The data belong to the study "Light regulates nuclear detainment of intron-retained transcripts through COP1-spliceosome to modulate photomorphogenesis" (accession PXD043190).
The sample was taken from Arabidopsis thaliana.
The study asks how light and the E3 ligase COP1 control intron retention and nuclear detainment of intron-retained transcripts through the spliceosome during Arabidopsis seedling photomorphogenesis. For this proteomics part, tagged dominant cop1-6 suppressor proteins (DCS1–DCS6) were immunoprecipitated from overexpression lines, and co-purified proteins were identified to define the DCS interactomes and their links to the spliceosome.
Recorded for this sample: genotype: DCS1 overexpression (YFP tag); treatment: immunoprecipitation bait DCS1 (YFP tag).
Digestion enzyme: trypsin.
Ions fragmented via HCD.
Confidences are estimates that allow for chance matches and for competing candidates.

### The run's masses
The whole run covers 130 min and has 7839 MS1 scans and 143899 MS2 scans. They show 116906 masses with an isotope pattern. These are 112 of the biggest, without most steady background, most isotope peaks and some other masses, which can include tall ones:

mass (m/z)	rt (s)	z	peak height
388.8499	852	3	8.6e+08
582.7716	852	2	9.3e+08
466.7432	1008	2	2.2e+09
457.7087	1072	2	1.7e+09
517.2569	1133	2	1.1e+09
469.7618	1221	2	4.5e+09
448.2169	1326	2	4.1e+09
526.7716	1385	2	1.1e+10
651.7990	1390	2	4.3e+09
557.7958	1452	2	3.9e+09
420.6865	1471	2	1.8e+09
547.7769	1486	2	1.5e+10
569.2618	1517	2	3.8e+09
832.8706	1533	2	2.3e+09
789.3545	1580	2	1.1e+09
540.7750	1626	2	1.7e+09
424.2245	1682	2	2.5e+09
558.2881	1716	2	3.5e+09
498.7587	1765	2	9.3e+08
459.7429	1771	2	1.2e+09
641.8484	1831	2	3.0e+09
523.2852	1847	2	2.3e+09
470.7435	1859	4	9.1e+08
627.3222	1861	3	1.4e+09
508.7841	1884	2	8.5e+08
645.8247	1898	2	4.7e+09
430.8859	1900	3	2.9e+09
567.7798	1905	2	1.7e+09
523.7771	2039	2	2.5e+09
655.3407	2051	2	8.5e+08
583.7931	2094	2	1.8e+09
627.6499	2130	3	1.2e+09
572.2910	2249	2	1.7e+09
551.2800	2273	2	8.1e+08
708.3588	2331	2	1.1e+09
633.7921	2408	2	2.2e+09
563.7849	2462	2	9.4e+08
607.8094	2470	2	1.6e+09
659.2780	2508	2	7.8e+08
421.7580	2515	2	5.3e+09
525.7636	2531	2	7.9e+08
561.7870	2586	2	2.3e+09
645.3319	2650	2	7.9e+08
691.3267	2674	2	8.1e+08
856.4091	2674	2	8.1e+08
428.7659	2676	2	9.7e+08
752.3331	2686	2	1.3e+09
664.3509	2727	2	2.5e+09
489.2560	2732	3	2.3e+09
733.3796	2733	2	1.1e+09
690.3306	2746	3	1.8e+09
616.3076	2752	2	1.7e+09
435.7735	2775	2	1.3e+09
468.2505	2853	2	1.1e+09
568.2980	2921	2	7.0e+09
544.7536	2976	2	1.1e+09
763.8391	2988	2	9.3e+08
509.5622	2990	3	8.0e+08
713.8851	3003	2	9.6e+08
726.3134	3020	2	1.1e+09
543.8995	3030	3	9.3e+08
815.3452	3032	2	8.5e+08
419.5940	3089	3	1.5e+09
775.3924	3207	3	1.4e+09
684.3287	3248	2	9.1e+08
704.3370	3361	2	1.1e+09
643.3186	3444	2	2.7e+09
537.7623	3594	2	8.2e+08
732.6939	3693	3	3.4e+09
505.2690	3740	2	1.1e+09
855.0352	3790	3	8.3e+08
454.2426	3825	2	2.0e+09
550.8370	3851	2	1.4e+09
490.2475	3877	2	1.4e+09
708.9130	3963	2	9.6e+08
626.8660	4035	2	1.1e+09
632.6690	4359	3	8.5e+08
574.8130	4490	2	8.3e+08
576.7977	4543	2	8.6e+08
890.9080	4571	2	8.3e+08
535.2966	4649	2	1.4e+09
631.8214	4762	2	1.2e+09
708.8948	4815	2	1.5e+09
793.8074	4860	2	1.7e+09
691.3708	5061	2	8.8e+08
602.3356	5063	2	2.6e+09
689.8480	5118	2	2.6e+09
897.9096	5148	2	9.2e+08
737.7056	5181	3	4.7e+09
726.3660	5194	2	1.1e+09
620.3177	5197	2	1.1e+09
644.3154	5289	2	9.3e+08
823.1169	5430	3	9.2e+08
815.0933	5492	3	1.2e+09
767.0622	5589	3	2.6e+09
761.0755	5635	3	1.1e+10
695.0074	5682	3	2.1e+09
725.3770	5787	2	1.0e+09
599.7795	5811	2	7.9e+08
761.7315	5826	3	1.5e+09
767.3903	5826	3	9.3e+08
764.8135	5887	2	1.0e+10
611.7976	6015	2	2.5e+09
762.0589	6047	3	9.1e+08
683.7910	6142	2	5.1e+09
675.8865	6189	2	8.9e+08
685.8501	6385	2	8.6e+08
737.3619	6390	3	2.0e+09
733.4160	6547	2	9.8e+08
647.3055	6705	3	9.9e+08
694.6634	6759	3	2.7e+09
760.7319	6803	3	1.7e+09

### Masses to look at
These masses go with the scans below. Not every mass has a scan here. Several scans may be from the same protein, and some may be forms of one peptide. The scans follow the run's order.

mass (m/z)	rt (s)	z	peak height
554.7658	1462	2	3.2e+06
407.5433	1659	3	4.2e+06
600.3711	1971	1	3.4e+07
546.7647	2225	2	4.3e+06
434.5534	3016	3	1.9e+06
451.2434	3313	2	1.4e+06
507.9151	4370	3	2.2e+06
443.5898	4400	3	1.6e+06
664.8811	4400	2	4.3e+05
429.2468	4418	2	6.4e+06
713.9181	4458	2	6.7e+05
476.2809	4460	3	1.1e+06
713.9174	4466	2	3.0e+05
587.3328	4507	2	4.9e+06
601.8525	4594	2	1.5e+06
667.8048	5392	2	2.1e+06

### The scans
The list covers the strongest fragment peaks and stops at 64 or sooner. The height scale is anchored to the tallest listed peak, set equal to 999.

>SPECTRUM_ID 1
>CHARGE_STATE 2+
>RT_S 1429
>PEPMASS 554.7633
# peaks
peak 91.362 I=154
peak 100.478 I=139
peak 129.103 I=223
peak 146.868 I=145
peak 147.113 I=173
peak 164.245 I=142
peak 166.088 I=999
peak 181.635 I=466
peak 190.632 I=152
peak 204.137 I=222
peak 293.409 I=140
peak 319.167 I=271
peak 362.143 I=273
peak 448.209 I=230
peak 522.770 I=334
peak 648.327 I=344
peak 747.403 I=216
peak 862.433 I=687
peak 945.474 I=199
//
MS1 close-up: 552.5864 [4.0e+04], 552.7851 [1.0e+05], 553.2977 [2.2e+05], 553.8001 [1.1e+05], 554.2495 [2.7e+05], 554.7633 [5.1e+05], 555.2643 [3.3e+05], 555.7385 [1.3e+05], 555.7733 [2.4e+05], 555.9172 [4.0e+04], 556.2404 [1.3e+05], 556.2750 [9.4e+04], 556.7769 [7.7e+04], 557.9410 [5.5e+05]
Best candidate: VM(+15.99)DVTVEDGK
Estimated probability: 0.99
Alternatives: n/a
Source protein: D-amino-acid transaminase, chloroplastic (DAAT, Q8L493)
Annotation: 147.11 y1+, 204.14 y2+, 319.17 y3+, 448.21 y4+, 648.33 y6+, 747.40 y7+, 862.43 y8+, 362.14 b3+, 129.10 y1-H2O+, 522.77 precursor-CH4SO++

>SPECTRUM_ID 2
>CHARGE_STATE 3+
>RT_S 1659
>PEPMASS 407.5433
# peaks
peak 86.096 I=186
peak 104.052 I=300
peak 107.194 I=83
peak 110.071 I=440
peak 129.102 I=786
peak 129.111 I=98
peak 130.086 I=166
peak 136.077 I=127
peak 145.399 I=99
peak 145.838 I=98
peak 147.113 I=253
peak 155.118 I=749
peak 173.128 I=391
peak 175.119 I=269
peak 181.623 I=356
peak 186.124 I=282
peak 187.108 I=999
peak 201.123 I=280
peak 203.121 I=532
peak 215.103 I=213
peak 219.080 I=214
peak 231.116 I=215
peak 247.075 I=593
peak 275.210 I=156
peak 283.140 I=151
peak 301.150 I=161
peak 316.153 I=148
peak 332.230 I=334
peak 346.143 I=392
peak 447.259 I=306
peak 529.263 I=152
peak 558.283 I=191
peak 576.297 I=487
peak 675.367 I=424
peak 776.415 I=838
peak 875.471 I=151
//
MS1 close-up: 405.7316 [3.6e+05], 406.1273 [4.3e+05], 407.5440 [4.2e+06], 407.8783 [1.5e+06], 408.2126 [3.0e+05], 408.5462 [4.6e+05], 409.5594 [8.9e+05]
Best candidate: VMDVTVEDGKK
Estimated probability: 0.99
Alternatives: n/a
Source protein: D-amino-acid transaminase, chloroplastic (DAAT, Q8L493)
Annotation: 147.11 y1+, 275.21 y2+, 332.23 y3+, 447.26 y4+, 576.30 y5+, 675.37 y6+, 776.42 y7+, 231.12 b2+, 346.14 b3+, 129.10 y1-H2O+, 130.09 y1-NH3+, 558.28 y5-H2O+, 203.12 a2+, 173.13 int VT-CO, 186.12 int GK, 187.11 int DV-CO, 201.12 int VT, 215.10 int DV, 219.08 int MD-CO, 247.08 int MD, 301.15 int DGK, 316.15 int DVT, 104.05 imm. M

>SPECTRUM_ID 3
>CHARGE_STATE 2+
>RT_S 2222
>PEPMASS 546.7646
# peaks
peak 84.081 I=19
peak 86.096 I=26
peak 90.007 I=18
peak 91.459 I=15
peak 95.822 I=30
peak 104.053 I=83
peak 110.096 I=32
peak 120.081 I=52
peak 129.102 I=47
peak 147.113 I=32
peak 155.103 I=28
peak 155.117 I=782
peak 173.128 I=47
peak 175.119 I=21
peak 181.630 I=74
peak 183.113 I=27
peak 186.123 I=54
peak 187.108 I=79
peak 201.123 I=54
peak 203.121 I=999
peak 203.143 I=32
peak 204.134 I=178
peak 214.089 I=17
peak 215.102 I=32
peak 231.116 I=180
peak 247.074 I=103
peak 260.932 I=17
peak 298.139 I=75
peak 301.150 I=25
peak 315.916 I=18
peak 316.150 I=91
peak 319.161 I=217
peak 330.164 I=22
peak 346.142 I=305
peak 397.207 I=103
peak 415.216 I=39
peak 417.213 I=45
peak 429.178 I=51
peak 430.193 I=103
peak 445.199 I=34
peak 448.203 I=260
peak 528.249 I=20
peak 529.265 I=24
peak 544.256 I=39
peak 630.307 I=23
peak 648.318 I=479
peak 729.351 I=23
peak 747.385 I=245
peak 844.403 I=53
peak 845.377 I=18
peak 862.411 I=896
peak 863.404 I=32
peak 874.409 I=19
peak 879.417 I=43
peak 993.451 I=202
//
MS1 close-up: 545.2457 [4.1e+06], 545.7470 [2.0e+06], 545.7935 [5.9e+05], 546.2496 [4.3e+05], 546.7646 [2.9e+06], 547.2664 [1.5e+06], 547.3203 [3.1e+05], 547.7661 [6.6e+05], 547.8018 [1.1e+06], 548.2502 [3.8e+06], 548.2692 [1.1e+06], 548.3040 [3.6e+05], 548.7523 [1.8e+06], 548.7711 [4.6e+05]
Relative to scan 1, the neutral mass is about 16.00 Da lighter. The peaks in common include that scan's y1+, y2+, y3+, y4+ and y6+. Moved by the same mass: scan 1's b3+ to 346.14.
Best candidate: VMDVTVEDGK
Estimated probability: 0.99
Alternatives: n/a
Source protein: D-amino-acid transaminase, chloroplastic (DAAT, Q8L493)
Annotation: 147.11 y1+, 204.13 y2+, 319.16 y3+, 448.20 y4+, 648.32 y6+, 747.39 y7+, 862.41 y8+, 993.45 y9+, 231.12 b2+, 346.14 b3+, 129.10 y1-H2O+, 186.12 y2-H2O+, 187.11 y2-NH3+, 301.15 y3-H2O+, 430.19 y4-H2O+, 529.27 y5-H2O+, 630.31 y6-H2O+, 316.15 y6-NH3++, 844.40 y8-H2O+, 528.25 b5-H2O+, 203.12 a2+, 173.13 int VT-CO, 183.11 int VT-H2O, 201.12 int VT, 215.10 int DV, 247.07 int MD, 330.16 int TVE, 415.22 int DVTV, 84.08 imm. K-NH3, 104.05 imm. M

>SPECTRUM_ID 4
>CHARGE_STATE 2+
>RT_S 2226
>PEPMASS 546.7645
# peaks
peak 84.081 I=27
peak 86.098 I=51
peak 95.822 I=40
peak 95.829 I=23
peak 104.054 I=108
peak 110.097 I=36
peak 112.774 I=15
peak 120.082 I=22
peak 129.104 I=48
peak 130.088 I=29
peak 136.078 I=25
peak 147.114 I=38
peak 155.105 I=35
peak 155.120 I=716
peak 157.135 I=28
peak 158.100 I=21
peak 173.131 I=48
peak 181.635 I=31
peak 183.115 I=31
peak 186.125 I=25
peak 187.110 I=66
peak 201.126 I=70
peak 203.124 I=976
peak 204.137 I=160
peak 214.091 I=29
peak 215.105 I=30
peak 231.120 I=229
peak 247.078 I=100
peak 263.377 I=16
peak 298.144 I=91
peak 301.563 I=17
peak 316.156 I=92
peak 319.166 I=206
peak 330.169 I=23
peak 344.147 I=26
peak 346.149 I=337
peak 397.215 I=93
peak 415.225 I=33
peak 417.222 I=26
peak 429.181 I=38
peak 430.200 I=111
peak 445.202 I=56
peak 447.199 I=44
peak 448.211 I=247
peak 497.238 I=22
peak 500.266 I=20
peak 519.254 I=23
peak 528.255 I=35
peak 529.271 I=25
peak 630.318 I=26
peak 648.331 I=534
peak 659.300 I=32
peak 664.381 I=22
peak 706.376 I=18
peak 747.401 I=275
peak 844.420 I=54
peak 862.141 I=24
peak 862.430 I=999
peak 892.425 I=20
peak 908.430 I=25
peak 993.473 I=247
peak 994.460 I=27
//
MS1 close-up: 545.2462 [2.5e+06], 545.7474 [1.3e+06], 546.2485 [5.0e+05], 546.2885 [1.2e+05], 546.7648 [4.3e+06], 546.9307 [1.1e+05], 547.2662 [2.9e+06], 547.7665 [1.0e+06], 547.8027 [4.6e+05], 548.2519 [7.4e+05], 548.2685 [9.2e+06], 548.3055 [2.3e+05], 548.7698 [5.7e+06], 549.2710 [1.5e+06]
Same precursor as scan 3 and at about the same time. Recurring here: that scan's y1+, y2+, y3+, y4+, y6+, y7+, y8+ and y9+.
Best candidate: VMDVTVEDGK
Estimated probability: 0.99
Alternatives: n/a
Source protein: D-amino-acid transaminase, chloroplastic (DAAT, Q8L493)
Annotation: 147.11 y1+, 204.14 y2+, 319.17 y3+, 448.21 y4+, 648.33 y6+, 747.40 y7+, 862.43 y8+, 993.47 y9+, 497.24 y9++, 231.12 b2+, 346.15 b3+, 129.10 y1-H2O+, 130.09 y1-NH3+, 186.13 y2-H2O+, 187.11 y2-NH3+, 430.20 y4-H2O+, 529.27 y5-H2O+, 630.32 y6-H2O+, 316.16 y6-NH3++, 844.42 y8-H2O+, 528.26 b5-H2O+, 203.12 a2+, 173.13 int VT-CO, 183.12 int VT-H2O, 201.13 int VT, 215.11 int DV, 247.08 int MD, 330.17 int TVE, 415.23 int DVTV, 445.20 int TVED, 447.20 int MDVT, 84.08 imm. K-NH3, 104.05 imm. M

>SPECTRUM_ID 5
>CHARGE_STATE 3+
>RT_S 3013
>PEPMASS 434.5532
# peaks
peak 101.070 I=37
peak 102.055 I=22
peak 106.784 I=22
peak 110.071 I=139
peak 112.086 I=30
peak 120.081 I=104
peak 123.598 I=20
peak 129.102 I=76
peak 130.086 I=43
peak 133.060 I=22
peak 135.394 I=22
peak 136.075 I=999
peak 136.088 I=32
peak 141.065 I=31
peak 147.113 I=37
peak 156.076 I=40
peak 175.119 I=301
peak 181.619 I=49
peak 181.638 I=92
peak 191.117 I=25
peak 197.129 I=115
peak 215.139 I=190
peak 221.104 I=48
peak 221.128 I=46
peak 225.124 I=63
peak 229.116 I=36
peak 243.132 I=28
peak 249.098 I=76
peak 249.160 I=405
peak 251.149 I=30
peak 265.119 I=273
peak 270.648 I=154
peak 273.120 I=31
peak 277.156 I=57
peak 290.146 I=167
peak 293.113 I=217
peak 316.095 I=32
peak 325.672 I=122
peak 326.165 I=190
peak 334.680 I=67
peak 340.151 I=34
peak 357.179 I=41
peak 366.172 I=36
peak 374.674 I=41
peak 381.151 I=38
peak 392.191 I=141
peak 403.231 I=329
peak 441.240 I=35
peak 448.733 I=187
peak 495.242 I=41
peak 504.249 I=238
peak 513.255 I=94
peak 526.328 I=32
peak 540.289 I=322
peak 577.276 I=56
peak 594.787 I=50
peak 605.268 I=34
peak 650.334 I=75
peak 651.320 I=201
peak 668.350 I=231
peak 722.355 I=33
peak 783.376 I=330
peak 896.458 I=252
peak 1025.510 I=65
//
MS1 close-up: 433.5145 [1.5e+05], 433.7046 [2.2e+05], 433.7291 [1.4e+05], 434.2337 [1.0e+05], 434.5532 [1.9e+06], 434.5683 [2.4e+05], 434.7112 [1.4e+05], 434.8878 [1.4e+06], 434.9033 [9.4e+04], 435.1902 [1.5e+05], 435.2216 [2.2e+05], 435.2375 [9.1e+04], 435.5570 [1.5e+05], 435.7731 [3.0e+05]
Best candidate: LYELDQHLDR
Estimated probability: 0.99
Alternatives: n/a
Source protein: D-amino-acid transaminase, chloroplastic (DAAT, Q8L493)
Annotation: 175.12 y1+, 290.15 y2+, 403.23 y3+, 540.29 y4+, 270.65 y4++, 668.35 y5+, 334.68 y5++, 783.38 y6+, 392.19 y6++, 896.46 y7+, 448.73 y7++, 1025.51 y8+, 513.26 y8++, 594.79 y9++, 277.16 b2+, 273.12 y2-NH3+, 650.33 y5-H2O+, 651.32 y5-NH3+, 325.67 y5-H2O++, 326.17 y5-NH3++, 504.25 y8-H2O++, 249.16 a2+, 215.14 int EL-CO, 225.12 int EL-H2O, 243.13 int EL, 251.15 int HL, 265.12 int YE-CO, 293.11 int YE, 357.18 int LDQ, 381.15 int DQH, 101.07 imm. Q, 102.06 imm. E, 110.07 imm. H, 112.09 imm. R-NH3, 136.08 imm. Y

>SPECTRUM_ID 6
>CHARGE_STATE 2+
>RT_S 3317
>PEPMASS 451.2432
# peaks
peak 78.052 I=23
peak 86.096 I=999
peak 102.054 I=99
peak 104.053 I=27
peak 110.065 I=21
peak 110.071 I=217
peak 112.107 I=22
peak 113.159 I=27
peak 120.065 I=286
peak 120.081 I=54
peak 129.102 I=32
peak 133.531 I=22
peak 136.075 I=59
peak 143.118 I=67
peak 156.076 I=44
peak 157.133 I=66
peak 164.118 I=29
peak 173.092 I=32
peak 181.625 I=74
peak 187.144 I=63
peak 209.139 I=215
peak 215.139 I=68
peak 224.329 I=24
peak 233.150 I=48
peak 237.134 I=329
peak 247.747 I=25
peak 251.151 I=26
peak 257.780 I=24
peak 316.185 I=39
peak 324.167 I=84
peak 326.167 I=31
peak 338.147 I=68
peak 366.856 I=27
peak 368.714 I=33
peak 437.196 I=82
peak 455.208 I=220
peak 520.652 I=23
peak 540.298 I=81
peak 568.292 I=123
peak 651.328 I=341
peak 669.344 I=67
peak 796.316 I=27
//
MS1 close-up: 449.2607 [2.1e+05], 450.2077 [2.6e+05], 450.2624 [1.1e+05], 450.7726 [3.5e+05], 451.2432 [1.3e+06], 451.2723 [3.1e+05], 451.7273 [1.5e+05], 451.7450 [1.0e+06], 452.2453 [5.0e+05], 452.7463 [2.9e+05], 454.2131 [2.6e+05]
Best candidate: HVSMITIT
Estimated probability: 0.99
Alternatives: n/a
Source protein: hypothetical protein (AT9943_LOCUS1748, A0A7G2DUN1)
Annotation: 120.07 y1+, 233.15 y2+, 237.13 b2+, 324.17 b3+, 455.21 b4+, 568.29 b5+, 669.34 b6+, 102.05 y1-H2O+, 215.14 y2-H2O+, 316.19 y3-H2O+, 437.20 b4-H2O+, 651.33 b6-H2O+, 326.17 b6-H2O++, 209.14 a2+, 540.30 a5+, 86.10 imm. L/I, 104.05 imm. M, 110.07 imm. H

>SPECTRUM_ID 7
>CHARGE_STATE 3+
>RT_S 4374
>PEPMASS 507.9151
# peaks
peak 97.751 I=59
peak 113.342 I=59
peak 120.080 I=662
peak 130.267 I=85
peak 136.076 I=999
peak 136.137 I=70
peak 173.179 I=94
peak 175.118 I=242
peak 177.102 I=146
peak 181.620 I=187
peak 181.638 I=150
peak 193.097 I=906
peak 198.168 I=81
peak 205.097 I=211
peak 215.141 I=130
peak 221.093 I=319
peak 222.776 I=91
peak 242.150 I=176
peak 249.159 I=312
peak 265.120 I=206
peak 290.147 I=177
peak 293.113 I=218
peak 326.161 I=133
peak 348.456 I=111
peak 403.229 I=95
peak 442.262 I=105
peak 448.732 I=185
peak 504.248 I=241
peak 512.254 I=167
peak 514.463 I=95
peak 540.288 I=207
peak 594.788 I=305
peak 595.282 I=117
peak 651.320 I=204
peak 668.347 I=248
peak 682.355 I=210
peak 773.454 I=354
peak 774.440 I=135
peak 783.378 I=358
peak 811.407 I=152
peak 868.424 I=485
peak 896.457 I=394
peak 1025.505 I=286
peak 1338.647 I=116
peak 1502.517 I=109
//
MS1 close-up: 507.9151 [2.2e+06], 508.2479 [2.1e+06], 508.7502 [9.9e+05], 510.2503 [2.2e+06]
Compared with scan 5, the neutral mass is about 220.09 Da heavier. The peaks in common include scan 5's y3+, y4+, y5+, y6+, y7+, y7++, y8+ and y9++.
Best candidate: GYLYELDQHLDR
Estimated probability: 0.99
Alternatives: n/a
Source protein: D-amino-acid transaminase, chloroplastic (DAAT, Q8L493)
Annotation: 175.12 y1+, 290.15 y2+, 403.23 y3+, 540.29 y4+, 668.35 y5+, 783.38 y6+, 896.46 y7+, 448.73 y7++, 1025.51 y8+, 594.79 y9++, 651.32 y10++, 221.09 b2+, 326.16 y5-NH3++, 504.25 y8-H2O++, 193.10 a2+, 265.12 int YE-CO, 293.11 int YE, 136.08 imm. Y

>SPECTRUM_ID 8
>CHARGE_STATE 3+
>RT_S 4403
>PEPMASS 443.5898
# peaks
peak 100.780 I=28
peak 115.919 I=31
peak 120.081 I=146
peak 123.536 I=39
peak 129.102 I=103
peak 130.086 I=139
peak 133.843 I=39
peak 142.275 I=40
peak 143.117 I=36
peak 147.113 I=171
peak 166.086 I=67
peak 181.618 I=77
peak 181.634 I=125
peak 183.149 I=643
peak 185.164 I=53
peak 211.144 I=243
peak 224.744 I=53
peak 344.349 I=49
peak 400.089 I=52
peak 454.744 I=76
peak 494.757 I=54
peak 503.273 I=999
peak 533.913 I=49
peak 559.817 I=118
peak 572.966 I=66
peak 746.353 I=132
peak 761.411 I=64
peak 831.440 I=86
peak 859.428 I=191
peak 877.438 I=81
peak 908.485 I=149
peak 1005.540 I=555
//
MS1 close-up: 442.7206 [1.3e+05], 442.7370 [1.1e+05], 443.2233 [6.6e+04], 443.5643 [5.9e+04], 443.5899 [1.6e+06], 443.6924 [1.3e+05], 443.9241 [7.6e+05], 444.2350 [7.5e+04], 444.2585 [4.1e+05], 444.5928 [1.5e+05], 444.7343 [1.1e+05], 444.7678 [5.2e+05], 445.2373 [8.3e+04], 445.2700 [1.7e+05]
Best candidate: IPLPFDRETIK
Estimated probability: 0.99
Alternatives: n/a
Source protein: D-amino-acid transaminase, chloroplastic (DAAT, Q8L493)
Annotation: 147.11 y1+, 761.41 y6+, 908.49 y7+, 454.74 y7++, 1005.54 y8+, 503.27 y8++, 559.82 y9++, 211.14 b2+, 129.10 y1-H2O+, 130.09 y1-NH3+, 494.76 y8-NH3++, 183.15 a2+, 746.35 int PFDRET, 120.08 imm. F

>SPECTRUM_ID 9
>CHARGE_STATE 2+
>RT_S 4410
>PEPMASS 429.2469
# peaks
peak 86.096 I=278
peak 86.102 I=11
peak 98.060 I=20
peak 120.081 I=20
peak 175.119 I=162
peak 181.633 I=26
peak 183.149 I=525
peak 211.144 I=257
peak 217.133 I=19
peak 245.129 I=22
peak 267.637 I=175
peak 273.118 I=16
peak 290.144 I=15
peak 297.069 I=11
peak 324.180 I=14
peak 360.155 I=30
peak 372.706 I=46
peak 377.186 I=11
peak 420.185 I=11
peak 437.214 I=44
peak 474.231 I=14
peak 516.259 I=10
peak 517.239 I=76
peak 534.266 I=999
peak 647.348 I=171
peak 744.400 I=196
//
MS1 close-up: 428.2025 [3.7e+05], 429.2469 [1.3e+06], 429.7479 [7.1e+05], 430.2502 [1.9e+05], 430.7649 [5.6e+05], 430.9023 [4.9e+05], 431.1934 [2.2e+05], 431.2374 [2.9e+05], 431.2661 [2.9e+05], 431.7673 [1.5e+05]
Relative to scan 8, this peptide measures about 471.27 Da lighter. Recurring here: that scan's b2+. Shifted by that mass, divided by the ion's charge: scan 8's y6+ to 290.14 (y2+ here), y7+ to 437.21 (y3+ here), y8+ to 534.27 (y4+ here), y8++ to 267.64 (y4++ here), y9++ to 324.18 (y5++ here).
Best candidate: IPLPFDR
Estimated probability: 0.99
Alternatives: n/a
Source protein: D-amino-acid transaminase, chloroplastic (DAAT, Q8L493)
Annotation: 175.12 y1+, 290.14 y2+, 437.21 y3+, 534.27 y4+, 267.64 y4++, 647.35 y5+, 324.18 y5++, 744.40 y6+, 372.71 y6++, 211.14 b2+, 273.12 y2-NH3+, 420.19 y3-NH3+, 516.26 y4-H2O+, 517.24 y4-NH3+, 183.15 a2+, 217.13 int PF-CO, 245.13 int PF, 360.16 int PFD, 86.10 imm. L/I, 120.08 imm. F

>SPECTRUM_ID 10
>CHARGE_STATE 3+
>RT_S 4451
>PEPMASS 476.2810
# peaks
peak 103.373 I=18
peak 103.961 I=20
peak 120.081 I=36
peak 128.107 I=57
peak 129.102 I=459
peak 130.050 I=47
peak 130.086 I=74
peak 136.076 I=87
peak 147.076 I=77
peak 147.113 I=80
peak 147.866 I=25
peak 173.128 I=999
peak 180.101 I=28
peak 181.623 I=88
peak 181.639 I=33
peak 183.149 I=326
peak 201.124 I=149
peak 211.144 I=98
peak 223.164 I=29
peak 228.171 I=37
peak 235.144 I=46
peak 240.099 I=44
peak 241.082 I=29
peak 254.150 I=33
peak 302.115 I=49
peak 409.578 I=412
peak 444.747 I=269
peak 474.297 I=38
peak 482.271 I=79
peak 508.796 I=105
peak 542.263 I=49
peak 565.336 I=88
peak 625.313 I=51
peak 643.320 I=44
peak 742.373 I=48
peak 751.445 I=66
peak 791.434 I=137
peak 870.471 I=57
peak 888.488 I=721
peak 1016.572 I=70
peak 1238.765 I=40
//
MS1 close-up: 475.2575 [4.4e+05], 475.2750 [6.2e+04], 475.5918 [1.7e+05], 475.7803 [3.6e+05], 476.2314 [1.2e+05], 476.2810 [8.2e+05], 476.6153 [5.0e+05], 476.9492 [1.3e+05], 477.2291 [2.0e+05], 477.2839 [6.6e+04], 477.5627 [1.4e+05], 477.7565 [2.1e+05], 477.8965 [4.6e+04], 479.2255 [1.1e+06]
Best candidate: SIPIKPPEFATVK
Estimated probability: 0.99
Alternatives: n/a
Source protein: D-amino-acid transaminase, chloroplastic (DAAT, Q8L493)
Annotation: 147.11 y1+, 565.34 y5+, 791.43 y7+, 888.49 y8+, 444.75 y8++, 1016.57 y9+, 508.80 y9++, 409.58 y11+++, 201.12 b2+, 129.10 y1-H2O+, 130.09 y1-NH3+, 228.17 y2-H2O+, 870.47 y8-H2O+, 173.13 a2+, 183.15 int IP-CO, 211.14 int IP, 542.26 int PPEFA, 120.08 imm. F

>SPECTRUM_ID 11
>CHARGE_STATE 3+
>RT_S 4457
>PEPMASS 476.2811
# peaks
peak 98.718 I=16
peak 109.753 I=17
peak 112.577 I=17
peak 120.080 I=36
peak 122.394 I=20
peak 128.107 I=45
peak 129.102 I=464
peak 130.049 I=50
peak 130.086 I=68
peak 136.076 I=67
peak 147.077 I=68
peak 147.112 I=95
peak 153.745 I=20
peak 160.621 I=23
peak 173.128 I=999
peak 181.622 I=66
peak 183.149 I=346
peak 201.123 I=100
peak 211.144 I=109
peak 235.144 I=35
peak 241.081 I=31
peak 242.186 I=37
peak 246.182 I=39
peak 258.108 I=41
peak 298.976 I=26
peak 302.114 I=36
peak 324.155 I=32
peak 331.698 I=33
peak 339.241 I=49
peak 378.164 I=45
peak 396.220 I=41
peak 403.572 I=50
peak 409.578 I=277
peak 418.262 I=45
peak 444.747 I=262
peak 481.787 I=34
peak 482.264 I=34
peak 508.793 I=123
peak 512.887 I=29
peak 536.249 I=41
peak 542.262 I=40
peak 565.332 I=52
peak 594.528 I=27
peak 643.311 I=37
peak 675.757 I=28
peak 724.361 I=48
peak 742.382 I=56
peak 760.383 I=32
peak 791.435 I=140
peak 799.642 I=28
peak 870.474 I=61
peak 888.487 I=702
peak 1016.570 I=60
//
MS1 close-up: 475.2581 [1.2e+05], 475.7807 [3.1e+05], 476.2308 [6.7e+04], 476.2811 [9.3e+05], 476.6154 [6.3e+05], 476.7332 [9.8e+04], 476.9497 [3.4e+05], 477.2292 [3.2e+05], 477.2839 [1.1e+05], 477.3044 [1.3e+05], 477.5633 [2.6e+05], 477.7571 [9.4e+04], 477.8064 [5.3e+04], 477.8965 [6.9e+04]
The same precursor as scan 10 and at about the same time. The peaks in common include scan 10's y1+, y5+, y7+, y8+, y8++, y9+, y9++ and y11+++.
Best candidate: SIPIKPPEFATVK
Estimated probability: 0.99
Alternatives: n/a
Source protein: D-amino-acid transaminase, chloroplastic (DAAT, Q8L493)
Annotation: 147.11 y1+, 246.18 y2+, 418.26 y4+, 565.33 y5+, 791.44 y7+, 396.22 y7++, 888.49 y8+, 444.75 y8++, 1016.57 y9+, 508.79 y9++, 409.58 y11+++, 201.12 b2+, 129.10 y1-H2O+, 130.09 y1-NH3+, 870.47 y8-H2O+, 173.13 a2+, 183.15 int IP-CO, 211.14 int IP, 242.19 int IK, 324.16 int PPE, 339.24 int PIK, 542.26 int PPEFA, 643.31 int PPEFAT, 120.08 imm. F

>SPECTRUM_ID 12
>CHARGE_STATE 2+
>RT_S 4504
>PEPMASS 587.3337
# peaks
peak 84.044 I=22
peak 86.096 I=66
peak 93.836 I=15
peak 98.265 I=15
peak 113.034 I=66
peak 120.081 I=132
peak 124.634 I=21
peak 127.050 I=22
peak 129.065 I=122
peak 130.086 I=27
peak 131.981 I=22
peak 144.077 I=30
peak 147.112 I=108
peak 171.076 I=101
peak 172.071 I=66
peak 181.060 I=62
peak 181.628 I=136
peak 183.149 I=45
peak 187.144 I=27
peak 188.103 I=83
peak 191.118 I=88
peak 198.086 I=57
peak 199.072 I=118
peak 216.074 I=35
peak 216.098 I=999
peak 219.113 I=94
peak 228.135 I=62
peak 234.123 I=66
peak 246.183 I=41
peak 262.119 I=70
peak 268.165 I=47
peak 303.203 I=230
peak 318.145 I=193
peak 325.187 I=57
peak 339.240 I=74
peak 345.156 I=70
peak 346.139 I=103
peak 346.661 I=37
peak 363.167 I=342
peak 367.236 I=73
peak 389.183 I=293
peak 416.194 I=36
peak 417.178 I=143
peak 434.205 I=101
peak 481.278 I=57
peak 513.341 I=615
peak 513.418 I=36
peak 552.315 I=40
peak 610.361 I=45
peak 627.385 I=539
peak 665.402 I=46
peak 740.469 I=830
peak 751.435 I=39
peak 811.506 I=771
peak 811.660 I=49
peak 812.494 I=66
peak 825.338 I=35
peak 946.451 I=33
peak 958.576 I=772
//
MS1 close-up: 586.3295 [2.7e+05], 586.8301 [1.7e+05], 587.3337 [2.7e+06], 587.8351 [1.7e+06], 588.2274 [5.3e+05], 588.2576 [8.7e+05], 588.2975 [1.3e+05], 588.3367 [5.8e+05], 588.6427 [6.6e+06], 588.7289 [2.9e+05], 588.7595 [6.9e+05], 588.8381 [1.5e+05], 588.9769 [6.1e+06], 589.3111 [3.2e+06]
Best candidate: TNFAINPIGVK
Estimated probability: 0.99
Alternatives: n/a
Source protein: D-amino-acid transaminase, chloroplastic (DAAT, Q8L493)
Annotation: 147.11 y1+, 246.18 y2+, 303.20 y3+, 513.34 y5+, 627.39 y6+, 740.47 y7+, 811.51 y8+, 958.58 y9+, 216.10 b2+, 363.17 b3+, 434.21 b4+, 130.09 y1-NH3+, 610.36 y6-NH3+, 198.09 b2-H2O+, 199.07 b2-NH3+, 345.16 b3-H2O+, 346.14 b3-NH3+, 416.19 b4-H2O+, 417.18 b4-NH3+, 188.10 a2+, 191.12 int FA-CO, 219.11 int FA, 228.14 int IN, 234.12 int NF-CO, 262.12 int NF, 268.17 int PIG, 325.19 int INP, 367.24 int PIGV, 86.10 imm. L/I, 120.08 imm. F

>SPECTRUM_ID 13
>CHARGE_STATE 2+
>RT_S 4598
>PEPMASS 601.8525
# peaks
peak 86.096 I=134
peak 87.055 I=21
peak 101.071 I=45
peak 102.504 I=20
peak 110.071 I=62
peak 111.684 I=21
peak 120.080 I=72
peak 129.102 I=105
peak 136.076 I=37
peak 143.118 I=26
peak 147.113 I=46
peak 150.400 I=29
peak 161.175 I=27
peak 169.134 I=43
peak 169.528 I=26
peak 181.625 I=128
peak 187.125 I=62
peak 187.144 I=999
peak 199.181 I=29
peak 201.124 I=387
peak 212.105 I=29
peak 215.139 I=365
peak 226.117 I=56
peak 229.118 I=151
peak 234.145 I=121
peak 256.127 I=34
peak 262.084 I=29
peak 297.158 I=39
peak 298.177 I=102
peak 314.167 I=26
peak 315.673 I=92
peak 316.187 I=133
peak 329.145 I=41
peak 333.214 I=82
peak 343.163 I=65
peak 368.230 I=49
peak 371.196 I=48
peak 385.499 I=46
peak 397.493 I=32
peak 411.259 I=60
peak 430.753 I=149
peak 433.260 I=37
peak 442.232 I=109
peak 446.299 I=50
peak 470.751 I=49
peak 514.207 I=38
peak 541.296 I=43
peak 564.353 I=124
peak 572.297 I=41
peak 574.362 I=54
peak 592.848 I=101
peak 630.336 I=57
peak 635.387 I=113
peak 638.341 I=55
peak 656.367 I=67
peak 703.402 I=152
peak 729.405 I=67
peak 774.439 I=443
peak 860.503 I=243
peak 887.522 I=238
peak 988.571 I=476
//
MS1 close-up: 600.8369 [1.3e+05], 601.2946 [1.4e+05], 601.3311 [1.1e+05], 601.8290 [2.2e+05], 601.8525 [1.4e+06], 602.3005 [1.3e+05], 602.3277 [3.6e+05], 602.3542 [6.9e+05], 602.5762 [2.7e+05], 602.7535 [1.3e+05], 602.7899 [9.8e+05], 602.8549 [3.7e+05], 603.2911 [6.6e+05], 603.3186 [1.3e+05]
Best candidate: TLTLAEQLVSK
Estimated probability: 0.99
Alternatives: n/a
Source protein: D-amino-acid transaminase, chloroplastic (DAAT, Q8L493)
Annotation: 147.11 y1+, 234.15 y2+, 333.21 y3+, 446.30 y4+, 574.36 y5+, 703.40 y6+, 774.44 y7+, 887.52 y8+, 988.57 y9+, 215.14 b2+, 316.19 b3+, 129.10 y1-H2O+, 298.18 b3-H2O+, 411.26 b4-H2O+, 187.14 a2+, 592.85 precursor-H2O++, 329.15 int AEQ, 371.20 int EQL, 442.23 int LAEQ, 86.10 imm. L/I, 101.07 imm. Q

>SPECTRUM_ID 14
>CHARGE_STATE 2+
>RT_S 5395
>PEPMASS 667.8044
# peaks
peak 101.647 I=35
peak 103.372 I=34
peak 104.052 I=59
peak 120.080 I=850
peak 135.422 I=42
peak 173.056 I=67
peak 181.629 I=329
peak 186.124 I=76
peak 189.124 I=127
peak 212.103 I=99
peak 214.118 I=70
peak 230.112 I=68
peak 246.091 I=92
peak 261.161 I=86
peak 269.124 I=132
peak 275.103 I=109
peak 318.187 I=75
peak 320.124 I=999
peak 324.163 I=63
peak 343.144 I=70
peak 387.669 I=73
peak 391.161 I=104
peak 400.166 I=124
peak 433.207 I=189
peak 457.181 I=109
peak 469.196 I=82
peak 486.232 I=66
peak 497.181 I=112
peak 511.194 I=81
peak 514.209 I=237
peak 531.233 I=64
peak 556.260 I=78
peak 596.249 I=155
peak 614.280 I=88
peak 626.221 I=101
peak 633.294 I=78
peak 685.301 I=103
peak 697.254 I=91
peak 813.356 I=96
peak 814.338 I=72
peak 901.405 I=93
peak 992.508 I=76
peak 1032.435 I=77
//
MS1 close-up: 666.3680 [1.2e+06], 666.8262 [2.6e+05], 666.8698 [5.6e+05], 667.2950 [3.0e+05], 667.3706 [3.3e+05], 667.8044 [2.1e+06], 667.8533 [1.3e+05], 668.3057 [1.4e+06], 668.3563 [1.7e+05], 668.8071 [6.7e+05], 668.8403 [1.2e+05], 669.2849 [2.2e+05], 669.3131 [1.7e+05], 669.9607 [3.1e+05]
Best candidate: DGFIAEGPNMNVA
Estimated probability: 0.99
Alternatives: n/a
Source protein: D-amino-acid transaminase, chloroplastic (DAAT, Q8L493)
Annotation: 189.12 y2+, 173.06 b2+, 320.12 b3+, 433.21 b4+, 633.29 b6+, 901.41 b9+, 685.30 y7-NH3+, 813.36 y8-H2O+, 814.34 y8-NH3+, 486.23 b5-H2O+, 186.12 int NV-CO, 212.10 int PN, 214.12 int NV, 246.09 int NM, 261.16 int FI, 269.12 int GPN, 343.14 int PNM, 400.17 int GPNM, 104.05 imm. M, 120.08 imm. F

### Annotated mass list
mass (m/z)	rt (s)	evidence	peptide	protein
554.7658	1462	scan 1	VM(+15.99)DVTVEDGK	DAAT
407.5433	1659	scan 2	VMDVTVEDGKK	DAAT
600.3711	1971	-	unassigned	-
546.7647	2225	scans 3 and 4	VMDVTVEDGK	DAAT
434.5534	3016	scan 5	LYELDQHLDR	DAAT
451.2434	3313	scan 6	HVSMITIT	hypothetical protein (A0A7G2DUN1)
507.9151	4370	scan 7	GYLYELDQHLDR	DAAT
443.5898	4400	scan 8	IPLPFDRETIK	DAAT
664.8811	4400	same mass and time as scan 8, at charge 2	IPLPFDRETIK	DAAT
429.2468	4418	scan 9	IPLPFDR	DAAT
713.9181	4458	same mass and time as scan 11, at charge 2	SIPIKPPEFATVK	DAAT
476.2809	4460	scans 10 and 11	SIPIKPPEFATVK	DAAT
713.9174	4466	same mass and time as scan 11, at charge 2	SIPIKPPEFATVK	DAAT
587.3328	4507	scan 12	TNFAINPIGVK	DAAT
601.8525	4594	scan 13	TLTLAEQLVSK	DAAT
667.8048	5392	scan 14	DGFIAEGPNMNVA	DAAT

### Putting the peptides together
- Scans 1, 2, 3, 4, 5, 7, 8, 9, 10, 11, 12, 13 and 14: 10 peptides of D-amino-acid transaminase, chloroplastic (DAAT, Q8L493). These scans cover residues 117-128, 138-148, 195-205, 210-222, 250-262, 288-298 and 306-316 of its 373 residues.